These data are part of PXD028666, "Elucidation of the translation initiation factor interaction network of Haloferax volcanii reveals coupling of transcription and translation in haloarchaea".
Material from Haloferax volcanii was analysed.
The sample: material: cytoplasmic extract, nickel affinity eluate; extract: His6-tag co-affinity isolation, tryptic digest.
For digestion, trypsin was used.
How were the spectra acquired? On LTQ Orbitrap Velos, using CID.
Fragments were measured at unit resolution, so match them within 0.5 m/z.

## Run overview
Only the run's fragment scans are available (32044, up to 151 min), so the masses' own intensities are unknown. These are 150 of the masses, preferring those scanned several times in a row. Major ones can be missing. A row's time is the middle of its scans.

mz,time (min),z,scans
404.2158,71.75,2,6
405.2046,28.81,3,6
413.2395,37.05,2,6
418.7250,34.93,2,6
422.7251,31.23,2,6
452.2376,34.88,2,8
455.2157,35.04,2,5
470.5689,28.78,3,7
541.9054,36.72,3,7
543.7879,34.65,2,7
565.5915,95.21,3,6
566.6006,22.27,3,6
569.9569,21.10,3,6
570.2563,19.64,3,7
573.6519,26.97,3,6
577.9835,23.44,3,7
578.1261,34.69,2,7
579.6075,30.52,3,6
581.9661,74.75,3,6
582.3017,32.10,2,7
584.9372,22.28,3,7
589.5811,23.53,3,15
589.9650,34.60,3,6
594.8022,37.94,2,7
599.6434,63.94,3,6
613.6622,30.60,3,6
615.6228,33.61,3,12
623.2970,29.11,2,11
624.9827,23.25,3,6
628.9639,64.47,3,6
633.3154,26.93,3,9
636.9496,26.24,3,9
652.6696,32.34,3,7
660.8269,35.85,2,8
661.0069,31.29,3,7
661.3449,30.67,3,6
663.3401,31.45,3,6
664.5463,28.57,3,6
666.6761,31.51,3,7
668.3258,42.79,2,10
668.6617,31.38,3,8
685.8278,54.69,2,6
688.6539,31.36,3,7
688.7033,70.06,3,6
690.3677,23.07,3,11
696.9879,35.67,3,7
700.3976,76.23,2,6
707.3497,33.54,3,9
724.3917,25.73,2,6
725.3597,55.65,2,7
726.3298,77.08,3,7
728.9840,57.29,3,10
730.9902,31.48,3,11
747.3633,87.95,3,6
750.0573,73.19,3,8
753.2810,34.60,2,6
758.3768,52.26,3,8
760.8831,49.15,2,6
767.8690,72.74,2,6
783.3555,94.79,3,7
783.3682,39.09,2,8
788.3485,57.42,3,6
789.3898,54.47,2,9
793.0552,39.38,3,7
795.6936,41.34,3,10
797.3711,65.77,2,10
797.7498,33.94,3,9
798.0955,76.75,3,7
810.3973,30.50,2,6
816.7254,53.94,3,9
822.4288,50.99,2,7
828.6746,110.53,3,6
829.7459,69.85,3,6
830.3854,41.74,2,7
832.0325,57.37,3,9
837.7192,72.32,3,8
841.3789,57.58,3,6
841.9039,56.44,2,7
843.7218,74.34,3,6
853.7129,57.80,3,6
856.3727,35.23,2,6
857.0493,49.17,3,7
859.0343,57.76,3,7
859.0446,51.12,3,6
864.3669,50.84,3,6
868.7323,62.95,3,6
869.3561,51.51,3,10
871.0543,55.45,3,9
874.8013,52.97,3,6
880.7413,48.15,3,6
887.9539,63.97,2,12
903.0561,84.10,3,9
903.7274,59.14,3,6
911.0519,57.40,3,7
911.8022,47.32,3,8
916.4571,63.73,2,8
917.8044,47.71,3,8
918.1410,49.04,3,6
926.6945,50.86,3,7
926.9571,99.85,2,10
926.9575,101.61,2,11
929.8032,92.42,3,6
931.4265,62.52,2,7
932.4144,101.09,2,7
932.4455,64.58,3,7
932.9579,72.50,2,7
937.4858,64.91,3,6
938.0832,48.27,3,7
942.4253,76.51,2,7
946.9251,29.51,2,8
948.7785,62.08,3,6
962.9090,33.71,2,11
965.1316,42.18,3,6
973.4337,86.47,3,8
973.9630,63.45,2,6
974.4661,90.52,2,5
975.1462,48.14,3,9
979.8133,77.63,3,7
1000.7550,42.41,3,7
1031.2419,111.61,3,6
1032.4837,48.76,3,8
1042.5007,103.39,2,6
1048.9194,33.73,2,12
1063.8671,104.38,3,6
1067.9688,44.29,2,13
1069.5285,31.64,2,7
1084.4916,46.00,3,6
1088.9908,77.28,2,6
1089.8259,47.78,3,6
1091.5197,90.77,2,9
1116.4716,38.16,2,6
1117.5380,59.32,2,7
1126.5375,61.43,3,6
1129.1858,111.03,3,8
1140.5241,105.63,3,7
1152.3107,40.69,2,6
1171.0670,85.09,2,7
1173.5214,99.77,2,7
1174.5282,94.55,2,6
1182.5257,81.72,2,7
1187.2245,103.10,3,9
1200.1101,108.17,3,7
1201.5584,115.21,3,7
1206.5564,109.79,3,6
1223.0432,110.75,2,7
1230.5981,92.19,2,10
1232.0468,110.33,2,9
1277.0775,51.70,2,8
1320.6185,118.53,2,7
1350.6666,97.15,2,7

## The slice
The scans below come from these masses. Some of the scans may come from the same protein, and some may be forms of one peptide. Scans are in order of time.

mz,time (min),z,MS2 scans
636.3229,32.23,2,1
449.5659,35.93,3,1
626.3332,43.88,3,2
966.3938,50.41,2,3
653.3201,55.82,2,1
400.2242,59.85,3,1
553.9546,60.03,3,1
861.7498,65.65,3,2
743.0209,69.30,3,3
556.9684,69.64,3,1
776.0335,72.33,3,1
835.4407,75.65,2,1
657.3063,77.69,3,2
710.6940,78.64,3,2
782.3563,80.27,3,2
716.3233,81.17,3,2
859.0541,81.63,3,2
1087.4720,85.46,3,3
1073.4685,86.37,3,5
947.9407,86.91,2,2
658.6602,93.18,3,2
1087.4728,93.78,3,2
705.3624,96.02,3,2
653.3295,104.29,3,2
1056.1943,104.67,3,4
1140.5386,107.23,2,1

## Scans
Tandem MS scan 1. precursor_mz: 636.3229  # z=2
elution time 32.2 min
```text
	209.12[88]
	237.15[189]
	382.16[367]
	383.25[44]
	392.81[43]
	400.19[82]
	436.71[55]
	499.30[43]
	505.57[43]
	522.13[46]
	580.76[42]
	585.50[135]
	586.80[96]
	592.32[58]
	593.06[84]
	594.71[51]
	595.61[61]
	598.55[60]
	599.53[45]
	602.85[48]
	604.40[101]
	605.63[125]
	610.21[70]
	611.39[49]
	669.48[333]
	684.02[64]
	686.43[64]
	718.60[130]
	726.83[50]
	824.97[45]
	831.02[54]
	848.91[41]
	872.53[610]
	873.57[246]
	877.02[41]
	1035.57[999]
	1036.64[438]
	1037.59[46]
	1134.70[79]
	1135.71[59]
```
Peak identities:
209.12: a2+
237.15: b2+
382.16: b3-H2O+
383.25: b3-H2O+ iso1
400.19: b3+
436.71: y7++
598.55: b5+
872.53: y7+
873.57: y7+ iso1
1035.57: y8+
1036.64: y8+ iso1
1134.70: y9+
1135.71: y9+ iso1
What it could be:
* HVYPTEQIER, probability 90%

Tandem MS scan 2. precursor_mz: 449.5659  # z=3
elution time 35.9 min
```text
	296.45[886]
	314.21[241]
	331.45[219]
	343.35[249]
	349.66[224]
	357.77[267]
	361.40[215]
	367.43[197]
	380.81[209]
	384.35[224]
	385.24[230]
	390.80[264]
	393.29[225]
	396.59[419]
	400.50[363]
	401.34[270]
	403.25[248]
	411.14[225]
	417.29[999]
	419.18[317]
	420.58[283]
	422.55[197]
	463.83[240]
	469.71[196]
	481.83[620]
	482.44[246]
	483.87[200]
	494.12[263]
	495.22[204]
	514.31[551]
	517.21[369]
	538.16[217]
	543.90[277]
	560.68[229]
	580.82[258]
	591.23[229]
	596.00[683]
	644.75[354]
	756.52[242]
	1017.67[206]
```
Peak identities:
296.45: y4++
314.21: b5++ or y2-NH3+
331.45: y2+
385.24: b3+
417.29: y6++
481.83: y7++
514.31: b4+
591.23: y4+
596.00: y9++
756.52: b6+
What it could be:
* RLDELEMERR, probability 99%

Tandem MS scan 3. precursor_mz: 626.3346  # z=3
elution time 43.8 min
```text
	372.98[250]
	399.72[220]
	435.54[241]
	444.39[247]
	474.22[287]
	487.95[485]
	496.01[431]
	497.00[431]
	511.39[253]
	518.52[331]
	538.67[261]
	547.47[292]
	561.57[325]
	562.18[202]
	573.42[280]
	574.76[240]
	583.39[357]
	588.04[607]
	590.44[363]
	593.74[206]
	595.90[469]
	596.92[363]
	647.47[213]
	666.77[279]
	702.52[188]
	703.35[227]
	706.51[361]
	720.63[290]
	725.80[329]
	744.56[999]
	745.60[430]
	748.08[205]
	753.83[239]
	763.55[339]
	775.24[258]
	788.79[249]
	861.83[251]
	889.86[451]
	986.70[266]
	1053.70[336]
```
Peak identities:
372.98: y6++
444.39: b9++
496.01: y8++
647.47: y5+
666.77: b13++
725.80: y12++
744.56: y6+
745.60: y6+ iso1
775.24: y13++
889.86: y16++
986.70: b10+
What it could be:
* VGATVSRTDVFPTEKNR, probability 99%

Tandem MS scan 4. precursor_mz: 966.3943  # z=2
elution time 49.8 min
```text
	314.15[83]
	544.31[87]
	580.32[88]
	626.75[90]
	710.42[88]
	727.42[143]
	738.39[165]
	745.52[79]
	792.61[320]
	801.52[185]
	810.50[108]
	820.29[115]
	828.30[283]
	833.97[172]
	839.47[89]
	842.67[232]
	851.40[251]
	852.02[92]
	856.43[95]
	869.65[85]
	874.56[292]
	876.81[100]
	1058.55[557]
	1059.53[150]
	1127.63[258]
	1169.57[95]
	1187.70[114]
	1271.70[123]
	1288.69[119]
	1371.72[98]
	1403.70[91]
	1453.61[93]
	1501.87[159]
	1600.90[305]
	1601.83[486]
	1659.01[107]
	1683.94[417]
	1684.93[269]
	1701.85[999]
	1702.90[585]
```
Peak identities:
314.15: b3-NH3+ or y3-H2O+
727.42: b7-H2O+
745.52: b7+
851.40: b15++
856.43: b8-H2O+
874.56: b8+
1058.55: y9+
1059.53: y9+ iso1
1169.57: y10-H2O+
1187.70: y10+
1288.69: y11+
1403.70: y12+
1453.61: b13+
1600.90: b14+
1601.83: y14+
1701.85: b15+
1702.90: b15+ iso1
What it could be:
* SNEPTDTEPTHDEFTPD, probability 99%

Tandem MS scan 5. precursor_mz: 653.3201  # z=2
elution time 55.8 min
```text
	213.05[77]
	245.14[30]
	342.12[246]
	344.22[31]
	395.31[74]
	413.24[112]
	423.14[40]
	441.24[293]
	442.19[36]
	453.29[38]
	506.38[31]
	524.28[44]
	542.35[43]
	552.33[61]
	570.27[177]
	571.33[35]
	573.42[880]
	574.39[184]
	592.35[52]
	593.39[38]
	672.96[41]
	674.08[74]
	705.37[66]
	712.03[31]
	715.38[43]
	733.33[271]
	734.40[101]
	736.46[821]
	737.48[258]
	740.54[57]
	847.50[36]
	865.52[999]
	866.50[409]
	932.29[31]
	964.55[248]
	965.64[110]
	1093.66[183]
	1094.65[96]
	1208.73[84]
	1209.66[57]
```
Peak identities:
213.05: b2+
342.12: b3+
413.24: a4+
423.14: b4-H2O+
441.24: b4+
442.19: b4+ iso1
542.35: a5+
552.33: b5-H2O+
570.27: b5+
571.33: b5+ iso1
573.42: y5+
574.39: y5+ iso1
705.37: a6+
715.38: b6-H2O+
733.33: b6+
734.40: b6+ iso1
736.46: y6+
737.48: y6+ iso1
847.50: y7-H2O+
865.52: y7+
866.50: y7+ iso1
964.55: y8+
965.64: y8+ iso1
1093.66: y9+
1094.65: y9+ iso1
1208.73: y10+
1209.66: y10+ iso1
What it could be:
* PDEVEYPSTLR, probability 99%

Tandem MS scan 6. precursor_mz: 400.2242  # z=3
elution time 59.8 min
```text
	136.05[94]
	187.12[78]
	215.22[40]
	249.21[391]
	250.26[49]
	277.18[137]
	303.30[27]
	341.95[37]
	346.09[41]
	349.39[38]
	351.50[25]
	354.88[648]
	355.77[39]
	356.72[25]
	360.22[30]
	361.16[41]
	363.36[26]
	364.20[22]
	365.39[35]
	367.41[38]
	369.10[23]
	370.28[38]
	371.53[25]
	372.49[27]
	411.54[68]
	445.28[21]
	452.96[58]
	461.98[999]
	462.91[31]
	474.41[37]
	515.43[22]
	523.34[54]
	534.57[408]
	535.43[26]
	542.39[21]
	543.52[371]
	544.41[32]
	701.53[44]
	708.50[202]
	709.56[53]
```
Peak identities:
136.05: imm. Y
249.21: a2+
277.18: b2+
354.88: y6++
363.36: b6++
461.98: y8++
474.41: y4+
534.57: y9-H2O++
543.52: y9++
708.50: y6+
709.56: y6+ iso1
What it could be:
* LYTIPHDALR, probability 99%

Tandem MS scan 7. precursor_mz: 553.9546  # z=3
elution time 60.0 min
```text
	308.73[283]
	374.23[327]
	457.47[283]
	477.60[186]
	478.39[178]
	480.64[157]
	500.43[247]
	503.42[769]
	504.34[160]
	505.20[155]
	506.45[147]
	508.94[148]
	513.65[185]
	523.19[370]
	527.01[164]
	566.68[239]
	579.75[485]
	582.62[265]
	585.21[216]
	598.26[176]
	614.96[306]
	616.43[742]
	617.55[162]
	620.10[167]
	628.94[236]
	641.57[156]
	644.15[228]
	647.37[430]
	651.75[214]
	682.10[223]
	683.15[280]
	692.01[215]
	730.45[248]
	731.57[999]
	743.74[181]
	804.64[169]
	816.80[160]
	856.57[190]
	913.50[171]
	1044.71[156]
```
Peak identities:
308.73: y5++
374.23: y3+
457.47: b9++
503.42: y4+
504.34: y4+ iso1
523.19: b10++
579.75: b11++
616.43: y5+
617.55: y5+ iso1
644.15: b12++
730.45: y6-NH3+
731.57: y13++
743.74: b14++
804.64: y7+
856.57: b8+
913.50: b9+
1044.71: b10+
What it could be:
* VVGRDISEGMLEQAR, probability 99%

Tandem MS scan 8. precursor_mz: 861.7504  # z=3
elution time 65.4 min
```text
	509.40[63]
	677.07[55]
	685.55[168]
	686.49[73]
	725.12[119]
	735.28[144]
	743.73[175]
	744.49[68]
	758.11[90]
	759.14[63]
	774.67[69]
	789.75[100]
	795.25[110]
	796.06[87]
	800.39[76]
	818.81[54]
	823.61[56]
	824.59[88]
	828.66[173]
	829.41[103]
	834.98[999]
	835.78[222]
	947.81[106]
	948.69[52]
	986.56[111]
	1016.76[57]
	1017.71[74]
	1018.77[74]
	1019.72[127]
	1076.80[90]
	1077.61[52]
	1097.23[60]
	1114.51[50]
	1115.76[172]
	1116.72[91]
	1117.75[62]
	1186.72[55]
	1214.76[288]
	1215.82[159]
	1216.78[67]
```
Peak identities:
685.55: y11++
725.12: b12++
735.28: y12++
774.67: b13++
795.25: y19+++
800.39: b6+
823.61: y6+
947.81: y16-H2O++
986.56: b8+
1076.80: b18++
1114.51: y18++
1115.76: b9+
1116.72: b9+ iso1
1214.76: b10+
1215.82: b10+ iso1
What it could be:
* AERWEQGEEVPHVVNFEDRTR, probability 99%

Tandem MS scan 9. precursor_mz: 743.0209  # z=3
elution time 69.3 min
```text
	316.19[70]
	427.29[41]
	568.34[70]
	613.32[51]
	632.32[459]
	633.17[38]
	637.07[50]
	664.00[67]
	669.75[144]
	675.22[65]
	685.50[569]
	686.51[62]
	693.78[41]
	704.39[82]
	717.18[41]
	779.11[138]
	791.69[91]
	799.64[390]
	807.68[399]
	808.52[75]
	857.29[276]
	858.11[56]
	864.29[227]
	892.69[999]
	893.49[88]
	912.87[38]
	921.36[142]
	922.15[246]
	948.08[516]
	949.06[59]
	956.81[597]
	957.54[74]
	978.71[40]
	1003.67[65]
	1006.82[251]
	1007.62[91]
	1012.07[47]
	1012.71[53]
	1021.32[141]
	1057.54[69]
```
Peak identities:
316.19: b2+
427.29: b3-NH3+
568.34: y9++
613.32: b5-NH3+
685.50: y11++
693.78: b12-H2O++
799.64: y13++
864.29: y14++
892.69: y15++
956.81: y16++
1012.07: y17-H2O++
1021.32: y17++
What it could be:
* WEQGEEVPHVVNFEDRTR, probability 90%

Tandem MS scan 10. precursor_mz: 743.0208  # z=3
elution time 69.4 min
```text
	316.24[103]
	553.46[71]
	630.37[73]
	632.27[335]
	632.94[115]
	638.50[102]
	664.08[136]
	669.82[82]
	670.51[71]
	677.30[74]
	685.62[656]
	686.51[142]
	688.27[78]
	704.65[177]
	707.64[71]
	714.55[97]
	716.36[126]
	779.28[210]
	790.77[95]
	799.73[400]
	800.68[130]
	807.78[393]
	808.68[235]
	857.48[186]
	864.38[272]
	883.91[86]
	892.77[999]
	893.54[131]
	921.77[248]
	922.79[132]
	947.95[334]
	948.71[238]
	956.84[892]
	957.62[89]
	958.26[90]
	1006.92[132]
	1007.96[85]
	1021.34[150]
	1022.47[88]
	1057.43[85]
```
Same precursor as scan 9 and at about the same time. Recurring here: that scan's b2+, y11++, y13++, y14++, y15++, y16++ and y17++.
Peak identities:
316.24: b2+
630.37: b5+
685.62: y11++
799.73: y13++
864.38: y14++
892.77: y15++
956.84: y16++
1021.34: y17++
What it could be:
* WEQGEEVPHVVNFEDRTR, probability 90%

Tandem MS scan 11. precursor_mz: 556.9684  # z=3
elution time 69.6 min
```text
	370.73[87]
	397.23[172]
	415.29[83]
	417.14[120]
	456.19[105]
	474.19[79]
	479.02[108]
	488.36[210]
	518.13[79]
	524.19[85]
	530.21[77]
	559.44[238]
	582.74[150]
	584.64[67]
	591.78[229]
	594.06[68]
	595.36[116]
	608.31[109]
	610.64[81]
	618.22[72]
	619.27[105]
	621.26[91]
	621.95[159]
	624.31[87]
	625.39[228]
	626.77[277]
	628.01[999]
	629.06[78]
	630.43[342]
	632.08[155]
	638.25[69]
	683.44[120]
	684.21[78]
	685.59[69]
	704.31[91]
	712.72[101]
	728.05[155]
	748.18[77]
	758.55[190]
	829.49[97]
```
Peak identities:
397.23: b4-H2O+
415.29: b4+ or y8++
417.14: y3+
488.36: y4+
559.44: y5+
591.78: b12++
628.01: y12++
630.43: y6+
683.44: b14++
728.05: y14++
748.18: b15++
758.55: y7+
829.49: y8+
What it could be:
* ITSLPAEQAQAAALER, probability 99%

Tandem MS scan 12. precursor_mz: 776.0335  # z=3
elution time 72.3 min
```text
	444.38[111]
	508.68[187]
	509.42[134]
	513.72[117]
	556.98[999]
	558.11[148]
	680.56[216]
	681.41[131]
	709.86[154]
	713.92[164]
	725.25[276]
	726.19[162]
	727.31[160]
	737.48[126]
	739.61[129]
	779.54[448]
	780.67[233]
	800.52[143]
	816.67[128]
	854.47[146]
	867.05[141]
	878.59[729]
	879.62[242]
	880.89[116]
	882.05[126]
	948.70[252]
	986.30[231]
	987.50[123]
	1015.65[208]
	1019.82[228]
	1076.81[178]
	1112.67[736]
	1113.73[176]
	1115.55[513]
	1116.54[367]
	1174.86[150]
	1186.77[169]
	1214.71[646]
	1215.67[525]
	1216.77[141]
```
Relative to scan 8, this peptide measures about 257.15 Da lighter. Recurring here: that scan's b6+, b9+, b10+, b12++ and b18++. Moved by the same mass, divided by the ion's charge: scan 8's y11++ to 556.98 (y9++ here).
Peak identities:
508.68: y8++
556.98: y9++
680.56: y5+
725.25: b12++
779.54: y6+
780.67: y6+ iso1
800.52: b6+
878.59: y7+
879.62: y7+ iso1
1015.65: y8+
1076.81: b18++
1112.67: y9+
1113.73: y9+ iso1
1115.55: b9+
1116.54: b9+ iso1
1214.71: b10+
1215.67: b10+ iso1
What it could be:
* AERWEQGEEVPHVVNFEDR, probability 99%

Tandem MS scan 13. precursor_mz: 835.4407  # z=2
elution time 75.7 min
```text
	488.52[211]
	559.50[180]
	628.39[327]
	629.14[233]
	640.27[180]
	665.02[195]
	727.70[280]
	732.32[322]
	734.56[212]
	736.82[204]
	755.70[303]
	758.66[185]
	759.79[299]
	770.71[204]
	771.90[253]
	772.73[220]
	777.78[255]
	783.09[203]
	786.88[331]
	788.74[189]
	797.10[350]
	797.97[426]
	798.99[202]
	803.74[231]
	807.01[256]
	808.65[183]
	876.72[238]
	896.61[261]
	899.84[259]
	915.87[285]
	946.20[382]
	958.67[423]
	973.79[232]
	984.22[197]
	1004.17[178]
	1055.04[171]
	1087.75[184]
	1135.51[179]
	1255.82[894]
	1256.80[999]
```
Peak identities:
488.52: y4+
559.50: y5+
628.39: y12++
758.66: y7+
958.67: y9+
1087.75: y10+
1255.82: y12+
What it could be:
* ITSLPAEQ(deam)AQAAALER, probability 40%
* ITSLPAEQAQ(deam)AAALER, probability 15%
The doubt is over which residue is modified.

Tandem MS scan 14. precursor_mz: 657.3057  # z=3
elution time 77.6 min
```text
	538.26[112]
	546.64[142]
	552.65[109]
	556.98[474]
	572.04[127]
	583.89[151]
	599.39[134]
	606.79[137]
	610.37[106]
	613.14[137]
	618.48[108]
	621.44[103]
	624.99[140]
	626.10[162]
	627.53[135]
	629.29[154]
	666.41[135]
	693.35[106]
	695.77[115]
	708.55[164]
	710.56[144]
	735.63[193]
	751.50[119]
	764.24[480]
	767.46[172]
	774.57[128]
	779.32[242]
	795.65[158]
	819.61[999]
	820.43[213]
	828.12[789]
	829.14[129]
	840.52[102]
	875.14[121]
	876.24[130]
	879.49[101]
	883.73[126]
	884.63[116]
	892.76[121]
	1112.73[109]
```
Against scan 10, this peptide measures about 257.15 Da lighter. Moved by the same mass, divided by the ion's charge: that scan's y11++ to 556.98 (y9++ here), y14++ to 735.63 (y12++ here), y15++ to 764.24 (y13++ here), y16++ to 828.12 (y14++ here), y17++ to 892.76 (y15++ here).
Peak identities:
556.98: y9++
606.79: y10++
735.63: y12++
764.24: y13++
779.32: y6+
828.12: y14++
892.76: y15++
1112.73: y9+
What it could be:
* WEQGEEVPHVVNFEDR, probability 99%

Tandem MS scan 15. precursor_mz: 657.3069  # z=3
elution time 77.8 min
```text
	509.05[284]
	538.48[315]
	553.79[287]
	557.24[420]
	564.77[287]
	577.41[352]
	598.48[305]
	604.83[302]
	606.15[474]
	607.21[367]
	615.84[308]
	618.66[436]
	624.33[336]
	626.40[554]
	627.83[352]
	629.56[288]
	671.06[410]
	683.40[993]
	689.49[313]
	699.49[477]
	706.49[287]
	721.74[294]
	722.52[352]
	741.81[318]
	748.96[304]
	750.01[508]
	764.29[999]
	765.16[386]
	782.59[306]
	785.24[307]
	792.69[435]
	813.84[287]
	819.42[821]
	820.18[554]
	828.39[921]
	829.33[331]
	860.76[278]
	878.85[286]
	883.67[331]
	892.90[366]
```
Peak identities:
671.06: y11++
What it could be:
* WEQGEEVPHVVNFEDR, probability 90%

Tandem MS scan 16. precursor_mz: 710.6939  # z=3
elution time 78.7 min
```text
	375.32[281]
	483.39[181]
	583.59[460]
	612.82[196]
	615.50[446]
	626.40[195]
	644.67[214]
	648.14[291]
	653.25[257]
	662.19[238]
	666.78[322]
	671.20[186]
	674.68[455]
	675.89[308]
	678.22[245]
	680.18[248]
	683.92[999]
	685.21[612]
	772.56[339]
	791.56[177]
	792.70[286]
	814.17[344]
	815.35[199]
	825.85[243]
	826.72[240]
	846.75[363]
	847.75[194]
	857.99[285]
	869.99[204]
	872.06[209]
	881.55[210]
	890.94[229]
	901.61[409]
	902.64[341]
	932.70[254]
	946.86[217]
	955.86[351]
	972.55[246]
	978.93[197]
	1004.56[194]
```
Peak identities:
375.32: y3+
626.40: b5-NH3+
680.18: y11++
772.56: b6+
814.17: b13++
901.61: b7+
978.93: b16++ or y16-H2O++
What it could be:
* RMELLEEVM(ox)ERPPESIR, probability 90%

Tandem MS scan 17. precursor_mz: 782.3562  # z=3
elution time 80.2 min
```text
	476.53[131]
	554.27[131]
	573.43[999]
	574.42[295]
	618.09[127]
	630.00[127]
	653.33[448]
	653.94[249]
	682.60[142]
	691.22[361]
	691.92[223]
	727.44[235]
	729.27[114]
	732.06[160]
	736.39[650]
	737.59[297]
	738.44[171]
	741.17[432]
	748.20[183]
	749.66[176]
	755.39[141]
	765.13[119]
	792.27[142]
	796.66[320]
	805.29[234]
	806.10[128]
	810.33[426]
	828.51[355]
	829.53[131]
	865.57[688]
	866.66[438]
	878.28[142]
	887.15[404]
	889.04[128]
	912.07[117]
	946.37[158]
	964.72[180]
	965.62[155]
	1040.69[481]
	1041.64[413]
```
Relative to scan 5, this peptide measures about 1039.42 Da heavier. Recurring here: scan 5's y5+, y6+, y7+ and y8+.
Peak identities:
476.53: y4+
573.43: y5+
574.42: y5+ iso1
618.09: b11-H2O++
653.33: y11++
682.60: b12-H2O++
691.22: b12++
727.44: b6+
732.06: b13-H2O++
736.39: y6+
737.59: y6+ iso1
741.17: b13++
796.66: b14-H2O++
810.33: y14++
828.51: b7+
829.53: b7+ iso1
865.57: y7+
866.66: y7+ iso1
887.15: b15++
964.72: y8+
1040.69: b9+
What it could be:
* PTHDEFTPDPDEVEYPSTLR, probability 90%

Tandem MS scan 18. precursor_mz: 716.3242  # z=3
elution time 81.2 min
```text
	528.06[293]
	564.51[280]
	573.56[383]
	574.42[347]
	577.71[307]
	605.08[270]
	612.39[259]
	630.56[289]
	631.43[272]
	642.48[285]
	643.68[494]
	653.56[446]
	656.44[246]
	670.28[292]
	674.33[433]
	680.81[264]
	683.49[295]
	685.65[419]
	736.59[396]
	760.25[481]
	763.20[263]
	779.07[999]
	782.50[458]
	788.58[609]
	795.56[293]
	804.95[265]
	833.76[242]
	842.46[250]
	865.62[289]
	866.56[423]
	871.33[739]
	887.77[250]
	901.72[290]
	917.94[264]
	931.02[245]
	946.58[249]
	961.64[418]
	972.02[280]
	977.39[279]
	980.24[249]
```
Against scan 17, the neutral mass is about 198.10 Da lighter. Recurring here: scan 17's y5+, y6+, y7+ and y11++. Moved by the same mass: scan 17's b7+ to 630.56 (b5+ here), b9+ to 842.46 (b7+ here).
Peak identities:
528.06: b9++
573.56: y5+
605.08: y10++
612.39: b5-H2O+
630.56: b5+
653.56: y11++
736.59: y6+
842.46: b7+
865.62: y7+
946.58: y8-H2O+
What it could be:
* HDEFTPDPDEVEYPSTLR, probability 65%

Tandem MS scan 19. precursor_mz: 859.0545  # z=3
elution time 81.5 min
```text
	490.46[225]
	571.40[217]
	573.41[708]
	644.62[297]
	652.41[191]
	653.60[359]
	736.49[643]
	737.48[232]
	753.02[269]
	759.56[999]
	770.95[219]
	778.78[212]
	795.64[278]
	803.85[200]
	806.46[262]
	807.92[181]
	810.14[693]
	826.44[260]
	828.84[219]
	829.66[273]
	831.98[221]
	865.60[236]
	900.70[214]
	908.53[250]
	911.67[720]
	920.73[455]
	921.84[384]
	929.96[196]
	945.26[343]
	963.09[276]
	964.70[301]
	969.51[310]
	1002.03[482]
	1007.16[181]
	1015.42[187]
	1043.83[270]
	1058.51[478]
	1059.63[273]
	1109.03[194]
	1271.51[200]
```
Relative to scan 17, the neutral mass is about 230.09 Da heavier. Shared peaks include that scan's y5+, y6+, y7+, y8+, y11++ and y14++. Shifted by that mass, divided by the ion's charge: that scan's b7+ to 1058.51 (b9+ here), b12++ to 806.46 (b14++ here), b15++ to 1002.03 (b17++ here).
Peak identities:
573.41: y5+
644.62: y11-H2O++
653.60: y11++
736.49: y6+
737.48: y6+ iso1
759.56: y13++
806.46: b14++
810.14: y14++
865.60: y7+
911.67: b16-H2O++
920.73: b16++
964.70: y8+
1002.03: b17++
1058.51: b9+
1059.63: b9+ iso1
What it could be:
* TEPTHDEFTPDPDEVEYPSTLR, probability 90%

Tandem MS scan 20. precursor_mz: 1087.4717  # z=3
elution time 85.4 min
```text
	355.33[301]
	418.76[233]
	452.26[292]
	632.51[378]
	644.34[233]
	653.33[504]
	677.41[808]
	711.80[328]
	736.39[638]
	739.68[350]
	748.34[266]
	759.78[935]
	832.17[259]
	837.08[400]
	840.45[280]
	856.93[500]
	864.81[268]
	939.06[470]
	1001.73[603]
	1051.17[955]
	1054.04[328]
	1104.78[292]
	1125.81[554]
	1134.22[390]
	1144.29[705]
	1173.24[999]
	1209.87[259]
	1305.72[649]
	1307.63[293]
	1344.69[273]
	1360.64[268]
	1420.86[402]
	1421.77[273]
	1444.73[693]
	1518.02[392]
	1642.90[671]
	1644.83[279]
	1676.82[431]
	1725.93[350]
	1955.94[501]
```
Against scan 19, this peptide measures about 685.25 Da heavier. Shared peaks include scan 19's y6+ and y13++. Shifted by that mass, divided by the ion's charge: scan 19's b17++ to 1344.69 (b23++ here).
Peak identities:
355.33: b3-H2O+
452.26: b4-H2O+
736.39: y6+
748.34: b13++
759.78: y13++
1173.24: y20++
1305.72: y11+
1344.69: b23++
1420.86: y12+
1421.77: y12+ iso1
1444.73: y25++
1518.02: y13+
1642.90: b14+
1955.94: b17+
What it could be:
* (ac)-SNEPTDTEPTHDEFTPDPDEVEYPSTLR, probability 90%

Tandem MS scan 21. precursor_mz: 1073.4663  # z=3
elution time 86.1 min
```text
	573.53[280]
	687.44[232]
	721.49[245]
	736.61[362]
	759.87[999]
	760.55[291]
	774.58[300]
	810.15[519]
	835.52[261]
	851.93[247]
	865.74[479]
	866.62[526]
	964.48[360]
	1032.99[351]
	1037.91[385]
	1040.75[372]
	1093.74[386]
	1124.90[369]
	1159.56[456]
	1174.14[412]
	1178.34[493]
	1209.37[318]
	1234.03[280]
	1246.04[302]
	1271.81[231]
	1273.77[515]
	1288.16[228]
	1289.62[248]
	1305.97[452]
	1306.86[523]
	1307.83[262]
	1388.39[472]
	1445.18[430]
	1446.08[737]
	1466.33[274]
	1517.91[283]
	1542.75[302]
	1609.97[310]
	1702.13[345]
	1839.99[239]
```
Against scan 20, this peptide measures about 42.02 Da lighter. The peaks in common include scan 20's y6+, y11+ and y13+.
Peak identities:
573.53: y5+
736.61: y6+
810.15: y14++
865.74: y7+
964.48: y8+
1093.74: y9+
1124.90: y19++
1288.16: y22++
1305.97: y11+
1466.33: b26++
1517.91: y13+
What it could be:
* SNEPTDTEPTHDEFTPDPDEVEYPSTLR, probability 90%

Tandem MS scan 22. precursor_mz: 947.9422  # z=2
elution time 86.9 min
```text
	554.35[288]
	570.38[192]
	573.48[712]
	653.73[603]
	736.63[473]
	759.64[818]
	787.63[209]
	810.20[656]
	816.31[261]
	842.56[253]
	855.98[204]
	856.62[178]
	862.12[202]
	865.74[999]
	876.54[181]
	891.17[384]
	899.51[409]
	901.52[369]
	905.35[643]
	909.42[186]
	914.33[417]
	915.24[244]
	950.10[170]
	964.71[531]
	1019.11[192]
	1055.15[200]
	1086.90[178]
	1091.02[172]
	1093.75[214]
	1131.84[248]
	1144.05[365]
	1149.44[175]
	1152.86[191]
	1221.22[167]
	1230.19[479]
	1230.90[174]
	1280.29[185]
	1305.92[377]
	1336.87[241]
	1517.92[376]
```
Compared with scan 17, the neutral mass is about 450.18 Da lighter. Recurring here: that scan's y5+, y6+, y7+, y8+, y11++ and y14++.
Peak identities:
573.48: y5+
653.73: y11++
736.63: y6+
759.64: y13++
810.20: y14++
865.74: y7+
964.71: y8+
1093.75: y9+
1305.92: y11+
1517.92: y13+
What it could be:
* EFTPDPDEVEYPSTLR, probability 99%

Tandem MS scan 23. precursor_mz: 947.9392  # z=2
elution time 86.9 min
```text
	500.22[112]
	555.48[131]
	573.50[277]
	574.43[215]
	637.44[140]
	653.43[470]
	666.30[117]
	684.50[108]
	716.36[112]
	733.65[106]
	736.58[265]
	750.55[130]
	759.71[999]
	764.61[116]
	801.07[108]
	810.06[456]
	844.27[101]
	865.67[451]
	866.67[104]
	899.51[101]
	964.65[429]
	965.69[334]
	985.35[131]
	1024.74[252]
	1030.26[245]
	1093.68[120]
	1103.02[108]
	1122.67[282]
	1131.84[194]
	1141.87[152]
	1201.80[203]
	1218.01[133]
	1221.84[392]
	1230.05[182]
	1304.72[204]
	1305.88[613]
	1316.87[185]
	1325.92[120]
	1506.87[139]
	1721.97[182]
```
The same precursor as scan 22 and at about the same time. Recurring here: that scan's y6+, y7+, y8+, y9+, y11+, y11++, y13++ and y14++.
Peak identities:
555.48: y5-H2O+
573.50: y5+
653.43: y11++
736.58: y6+
750.55: y13-H2O++
759.71: y13++
801.07: y14-H2O++
810.06: y14++
865.67: y7+
866.67: y7+ iso1
964.65: y8+
965.69: y8+ iso1
1093.68: y9+
1304.72: b11-H2O+
1305.88: y11+
1506.87: b13+
What it could be:
* EFTPDPDEVEYPSTLR, probability 99%

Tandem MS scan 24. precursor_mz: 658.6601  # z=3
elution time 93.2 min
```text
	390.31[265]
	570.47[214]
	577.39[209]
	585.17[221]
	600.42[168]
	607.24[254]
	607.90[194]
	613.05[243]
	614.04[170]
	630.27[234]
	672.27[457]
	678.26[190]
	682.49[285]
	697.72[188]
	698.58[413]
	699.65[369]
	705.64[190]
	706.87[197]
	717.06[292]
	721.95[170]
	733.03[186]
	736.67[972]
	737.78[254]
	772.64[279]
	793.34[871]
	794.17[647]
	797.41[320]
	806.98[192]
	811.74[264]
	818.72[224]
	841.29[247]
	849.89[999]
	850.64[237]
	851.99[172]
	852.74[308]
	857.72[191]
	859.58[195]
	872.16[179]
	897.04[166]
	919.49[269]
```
Peak identities:
390.31: b3+
607.24: y10++
672.27: y11++
698.58: y6+
736.67: y12++
793.34: y13++
849.89: y14++
What it could be:
* M(ox)ELLEEVMERPPESIR, probability 90%

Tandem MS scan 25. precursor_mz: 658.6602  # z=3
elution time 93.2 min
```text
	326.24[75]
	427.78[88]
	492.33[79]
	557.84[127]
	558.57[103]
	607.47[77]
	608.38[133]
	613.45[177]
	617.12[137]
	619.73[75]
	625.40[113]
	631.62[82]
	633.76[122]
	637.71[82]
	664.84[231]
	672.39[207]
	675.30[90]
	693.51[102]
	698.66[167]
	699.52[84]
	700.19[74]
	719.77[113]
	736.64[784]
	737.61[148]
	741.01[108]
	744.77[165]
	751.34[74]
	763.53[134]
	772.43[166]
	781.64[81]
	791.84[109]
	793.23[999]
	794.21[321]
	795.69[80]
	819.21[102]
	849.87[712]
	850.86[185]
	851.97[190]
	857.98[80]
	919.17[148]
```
Same precursor as scan 24 and at about the same time. The peaks in common include scan 24's y10++, y12++, y13++ and y14++.
Peak identities:
427.78: y7++
492.33: y8++
557.84: y9++
607.47: y10++
736.64: y12++
793.23: y13++
849.87: y14++
What it could be:
* M(ox)ELLEEVMERPPESIR, probability 99%

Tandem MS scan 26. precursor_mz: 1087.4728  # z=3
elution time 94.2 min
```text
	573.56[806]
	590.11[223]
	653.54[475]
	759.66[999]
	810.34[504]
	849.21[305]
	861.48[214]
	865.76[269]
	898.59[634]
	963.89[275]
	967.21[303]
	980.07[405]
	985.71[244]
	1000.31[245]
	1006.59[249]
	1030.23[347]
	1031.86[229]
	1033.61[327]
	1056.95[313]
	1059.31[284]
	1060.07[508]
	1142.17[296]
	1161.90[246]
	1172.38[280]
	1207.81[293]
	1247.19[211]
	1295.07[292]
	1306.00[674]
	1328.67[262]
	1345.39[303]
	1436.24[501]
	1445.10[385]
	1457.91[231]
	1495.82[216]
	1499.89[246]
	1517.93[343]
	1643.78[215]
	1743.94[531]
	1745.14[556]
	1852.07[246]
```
The same precursor as scan 20, but 9 min later. Recurring here: scan 20's y11+, y13+, y13++ and y25++.
Peak identities:
573.56: y5+
653.54: y11++
759.66: y13++
810.34: y14++
865.76: y7+
898.59: b8-H2O+
963.89: y25+++
985.71: a9+
1006.59: y26+++
1306.00: y11+
1445.10: y25++
1495.82: b13+
1499.89: y13-H2O+
1517.93: y13+
1743.94: b15+
What it could be:
* (ac)-SNEPTDTEPTHDEFTPDPDEVEYPSTLR, probability 90%

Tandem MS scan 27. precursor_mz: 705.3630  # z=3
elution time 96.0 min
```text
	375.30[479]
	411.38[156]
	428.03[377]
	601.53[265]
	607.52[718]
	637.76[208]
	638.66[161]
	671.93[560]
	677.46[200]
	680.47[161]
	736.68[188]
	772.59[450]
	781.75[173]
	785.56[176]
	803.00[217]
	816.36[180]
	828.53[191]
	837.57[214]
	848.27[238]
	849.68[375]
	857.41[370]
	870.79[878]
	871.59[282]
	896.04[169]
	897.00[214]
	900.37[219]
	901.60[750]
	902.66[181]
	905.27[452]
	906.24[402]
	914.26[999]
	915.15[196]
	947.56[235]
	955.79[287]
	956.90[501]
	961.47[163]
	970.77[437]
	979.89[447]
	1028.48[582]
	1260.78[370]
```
Compared with scan 16, this peptide measures about 15.99 Da lighter. Recurring here: that scan's b6+, b7+ and y3+. Shifted by that mass, divided by the ion's charge: that scan's y11++ to 671.93.
Peak identities:
375.30: y3+
428.03: y7++
601.53: y5+
607.52: y10++
671.93: y11++
680.47: y6-H2O+
736.68: y12++
772.59: b6+
837.57: y7-NH3+
849.68: y14++
870.79: b14++
901.60: b7+
902.66: b7+ iso1
905.27: b15-H2O++ or y15-H2O++
914.26: y15++ or b15++
970.77: b16++
979.89: y16++
1260.78: b10+
What it could be:
* RMELLEEVMERPPESIR, probability 99%

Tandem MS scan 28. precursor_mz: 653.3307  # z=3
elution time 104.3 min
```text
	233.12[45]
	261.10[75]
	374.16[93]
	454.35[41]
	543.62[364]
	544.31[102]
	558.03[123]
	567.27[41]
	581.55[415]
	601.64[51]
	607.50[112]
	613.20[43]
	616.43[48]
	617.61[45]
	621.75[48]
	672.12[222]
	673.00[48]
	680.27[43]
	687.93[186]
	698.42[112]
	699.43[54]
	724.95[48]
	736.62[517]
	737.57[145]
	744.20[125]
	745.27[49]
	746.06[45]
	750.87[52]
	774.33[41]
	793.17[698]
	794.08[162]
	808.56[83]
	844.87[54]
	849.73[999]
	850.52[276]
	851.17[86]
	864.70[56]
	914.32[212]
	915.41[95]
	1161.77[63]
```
Against scan 24, the neutral mass is about 15.99 Da lighter. Recurring here: scan 24's y6+, y10++, y11++, y12++, y13++ and y14++. Moved by the same mass: scan 24's b3+ to 374.16.
Peak identities:
233.12: a2+
261.10: b2+
374.16: b3+
543.62: b9-H2O++
558.03: y9++
607.50: y10++
616.43: b5+
621.75: b10-H2O++
672.12: y11++
680.27: y6-H2O+
698.42: y6+
699.43: y6+ iso1
736.62: y12++
793.17: y13++
849.73: y14++
914.32: y15++
What it could be:
* MELLEEVMERPPESIR, probability 99%

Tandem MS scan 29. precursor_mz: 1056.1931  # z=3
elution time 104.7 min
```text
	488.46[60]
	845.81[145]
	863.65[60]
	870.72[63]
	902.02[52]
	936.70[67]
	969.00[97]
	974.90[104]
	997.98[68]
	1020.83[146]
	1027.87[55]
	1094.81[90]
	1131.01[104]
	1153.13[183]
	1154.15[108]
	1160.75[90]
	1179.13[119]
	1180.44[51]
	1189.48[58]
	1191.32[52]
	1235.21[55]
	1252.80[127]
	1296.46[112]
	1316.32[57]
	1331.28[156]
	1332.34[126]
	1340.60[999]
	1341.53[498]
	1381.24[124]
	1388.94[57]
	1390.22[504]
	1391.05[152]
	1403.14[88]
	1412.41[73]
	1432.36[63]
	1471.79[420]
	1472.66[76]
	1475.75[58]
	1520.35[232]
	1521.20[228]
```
Peak identities:
488.46: b4+
845.81: b14++
863.65: b7+
974.90: y19++
1131.01: b19++
1160.75: y12+
1179.13: b20-H2O++
1252.80: b21++
1331.28: y25-H2O++
1340.60: y25++
1403.14: b25-H2O++ or b25-NH3++
What it could be:
* KPYVPYDTVRIEVEFGLPRDEGSSSPASA, probability 70%

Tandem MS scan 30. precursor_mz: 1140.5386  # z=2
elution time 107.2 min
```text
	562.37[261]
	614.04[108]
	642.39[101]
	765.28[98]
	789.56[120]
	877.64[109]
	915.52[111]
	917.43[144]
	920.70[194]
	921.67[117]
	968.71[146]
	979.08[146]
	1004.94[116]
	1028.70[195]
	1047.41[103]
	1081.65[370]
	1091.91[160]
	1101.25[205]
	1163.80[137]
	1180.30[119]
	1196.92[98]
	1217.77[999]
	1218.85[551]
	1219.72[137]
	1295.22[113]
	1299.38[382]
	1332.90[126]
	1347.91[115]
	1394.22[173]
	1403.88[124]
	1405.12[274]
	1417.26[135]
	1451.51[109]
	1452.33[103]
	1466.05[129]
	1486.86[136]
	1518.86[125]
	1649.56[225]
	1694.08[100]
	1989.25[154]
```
Peak identities:
562.37: b5+
789.56: y7+
877.64: b8+
920.70: y8+
921.67: y8+ iso1
1217.77: y11+
1218.85: y11+ iso1
1403.88: y13+
1518.86: y14+
What it could be:
* VSDLFVTDGEPAEMTVADEVR, probability 90%

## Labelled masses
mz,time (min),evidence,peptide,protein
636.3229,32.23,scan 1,HVYPTEQIER,Uncharacterized protein (A0A8T5CE87)
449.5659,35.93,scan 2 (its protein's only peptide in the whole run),RLDELEMERR,GIY-YIG domain-containing protein (A0A8T5C488) (rests on one peptide)
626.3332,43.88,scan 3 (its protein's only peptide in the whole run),VGATVSRTDVFPTEKNR,Aminotransferase class III-fold pyridoxal phosphate-dependent enzyme (A0A8T5CI11) (rests on one peptide)
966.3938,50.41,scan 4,SNEPTDTEPTHDEFTPD,Transcriptional regulator (A0A558FYM5)
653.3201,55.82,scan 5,PDEVEYPSTLR,Transcriptional regulator (A0A558FYM5)
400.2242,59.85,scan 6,LYTIPHDALR,Uncharacterized protein (A0A8T5CE87)
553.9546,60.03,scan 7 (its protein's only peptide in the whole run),VVGRDISEGMLEQAR,Methyltransferase domain-containing protein (A0A558G7Q5) (rests on one peptide)
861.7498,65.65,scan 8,AERWEQGEEVPHVVNFEDRTR,Transcriptional regulator (A0A558FYM5)
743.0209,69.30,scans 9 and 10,WEQGEEVPHVVNFEDRTR,Transcriptional regulator (A0A558FYM5)
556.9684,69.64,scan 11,ITSLPAEQAQAAALER,Transcriptional regulator (A0A558FYM5)
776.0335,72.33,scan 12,AERWEQGEEVPHVVNFEDR,Transcriptional regulator (A0A558FYM5)
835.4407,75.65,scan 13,ITSLPAEQ(deam)AQAAALER (only a guess),"Transcriptional regulator (A0A558FYM5), if the peptide is right"
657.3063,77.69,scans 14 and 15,WEQGEEVPHVVNFEDR,Transcriptional regulator (A0A558FYM5)
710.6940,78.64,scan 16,RMELLEEVM(ox)ERPPESIR,Transcriptional regulator (A0A558FYM5)
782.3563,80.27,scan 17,PTHDEFTPDPDEVEYPSTLR,Transcriptional regulator (A0A558FYM5)
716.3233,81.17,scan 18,HDEFTPDPDEVEYPSTLR (uncertain),"Transcriptional regulator (A0A558FYM5), if the peptide is right"
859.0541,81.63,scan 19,TEPTHDEFTPDPDEVEYPSTLR,Transcriptional regulator (A0A558FYM5)
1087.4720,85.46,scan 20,(ac)-SNEPTDTEPTHDEFTPDPDEVEYPSTLR,Transcriptional regulator (A0A558FYM5)
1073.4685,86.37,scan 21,SNEPTDTEPTHDEFTPDPDEVEYPSTLR,Transcriptional regulator (A0A558FYM5)
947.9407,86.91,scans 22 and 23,EFTPDPDEVEYPSTLR,Transcriptional regulator (A0A558FYM5)
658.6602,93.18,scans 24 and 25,M(ox)ELLEEVMERPPESIR,Transcriptional regulator (A0A558FYM5)
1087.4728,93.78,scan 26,(ac)-SNEPTDTEPTHDEFTPDPDEVEYPSTLR,Transcriptional regulator (A0A558FYM5)
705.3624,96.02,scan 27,RMELLEEVMERPPESIR,Transcriptional regulator (A0A558FYM5)
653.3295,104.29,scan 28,MELLEEVMERPPESIR,Transcriptional regulator (A0A558FYM5)
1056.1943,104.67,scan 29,KPYVPYDTVRIEVEFGLPRDEGSSSPASA (uncertain),"Transcriptional regulator (A0A558FYM5), if the peptide is right"
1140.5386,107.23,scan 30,VSDLFVTDGEPAEMTVADEVR,Uncharacterized protein (A0A8T5CE87)

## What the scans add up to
- Scans 1, 6 and 30: 3 peptides of Uncharacterized protein (JK351_08595, A0A8T5CE87). These scans cover residues 43-83 of its 83 residues.
- Scans 4, 5, 8, 9, 10, 11, 12, 14, 15, 16, 17, 19, 20, 21, 22, 23, 24, 25, 26, 27 and 28: 13 peptides of Transcriptional regulator (FQA18_17945, A0A558FYM5). These scans cover residues 2-66 and 75-91 of its 155 residues. Scans 13, 18 and 29 may belong here too.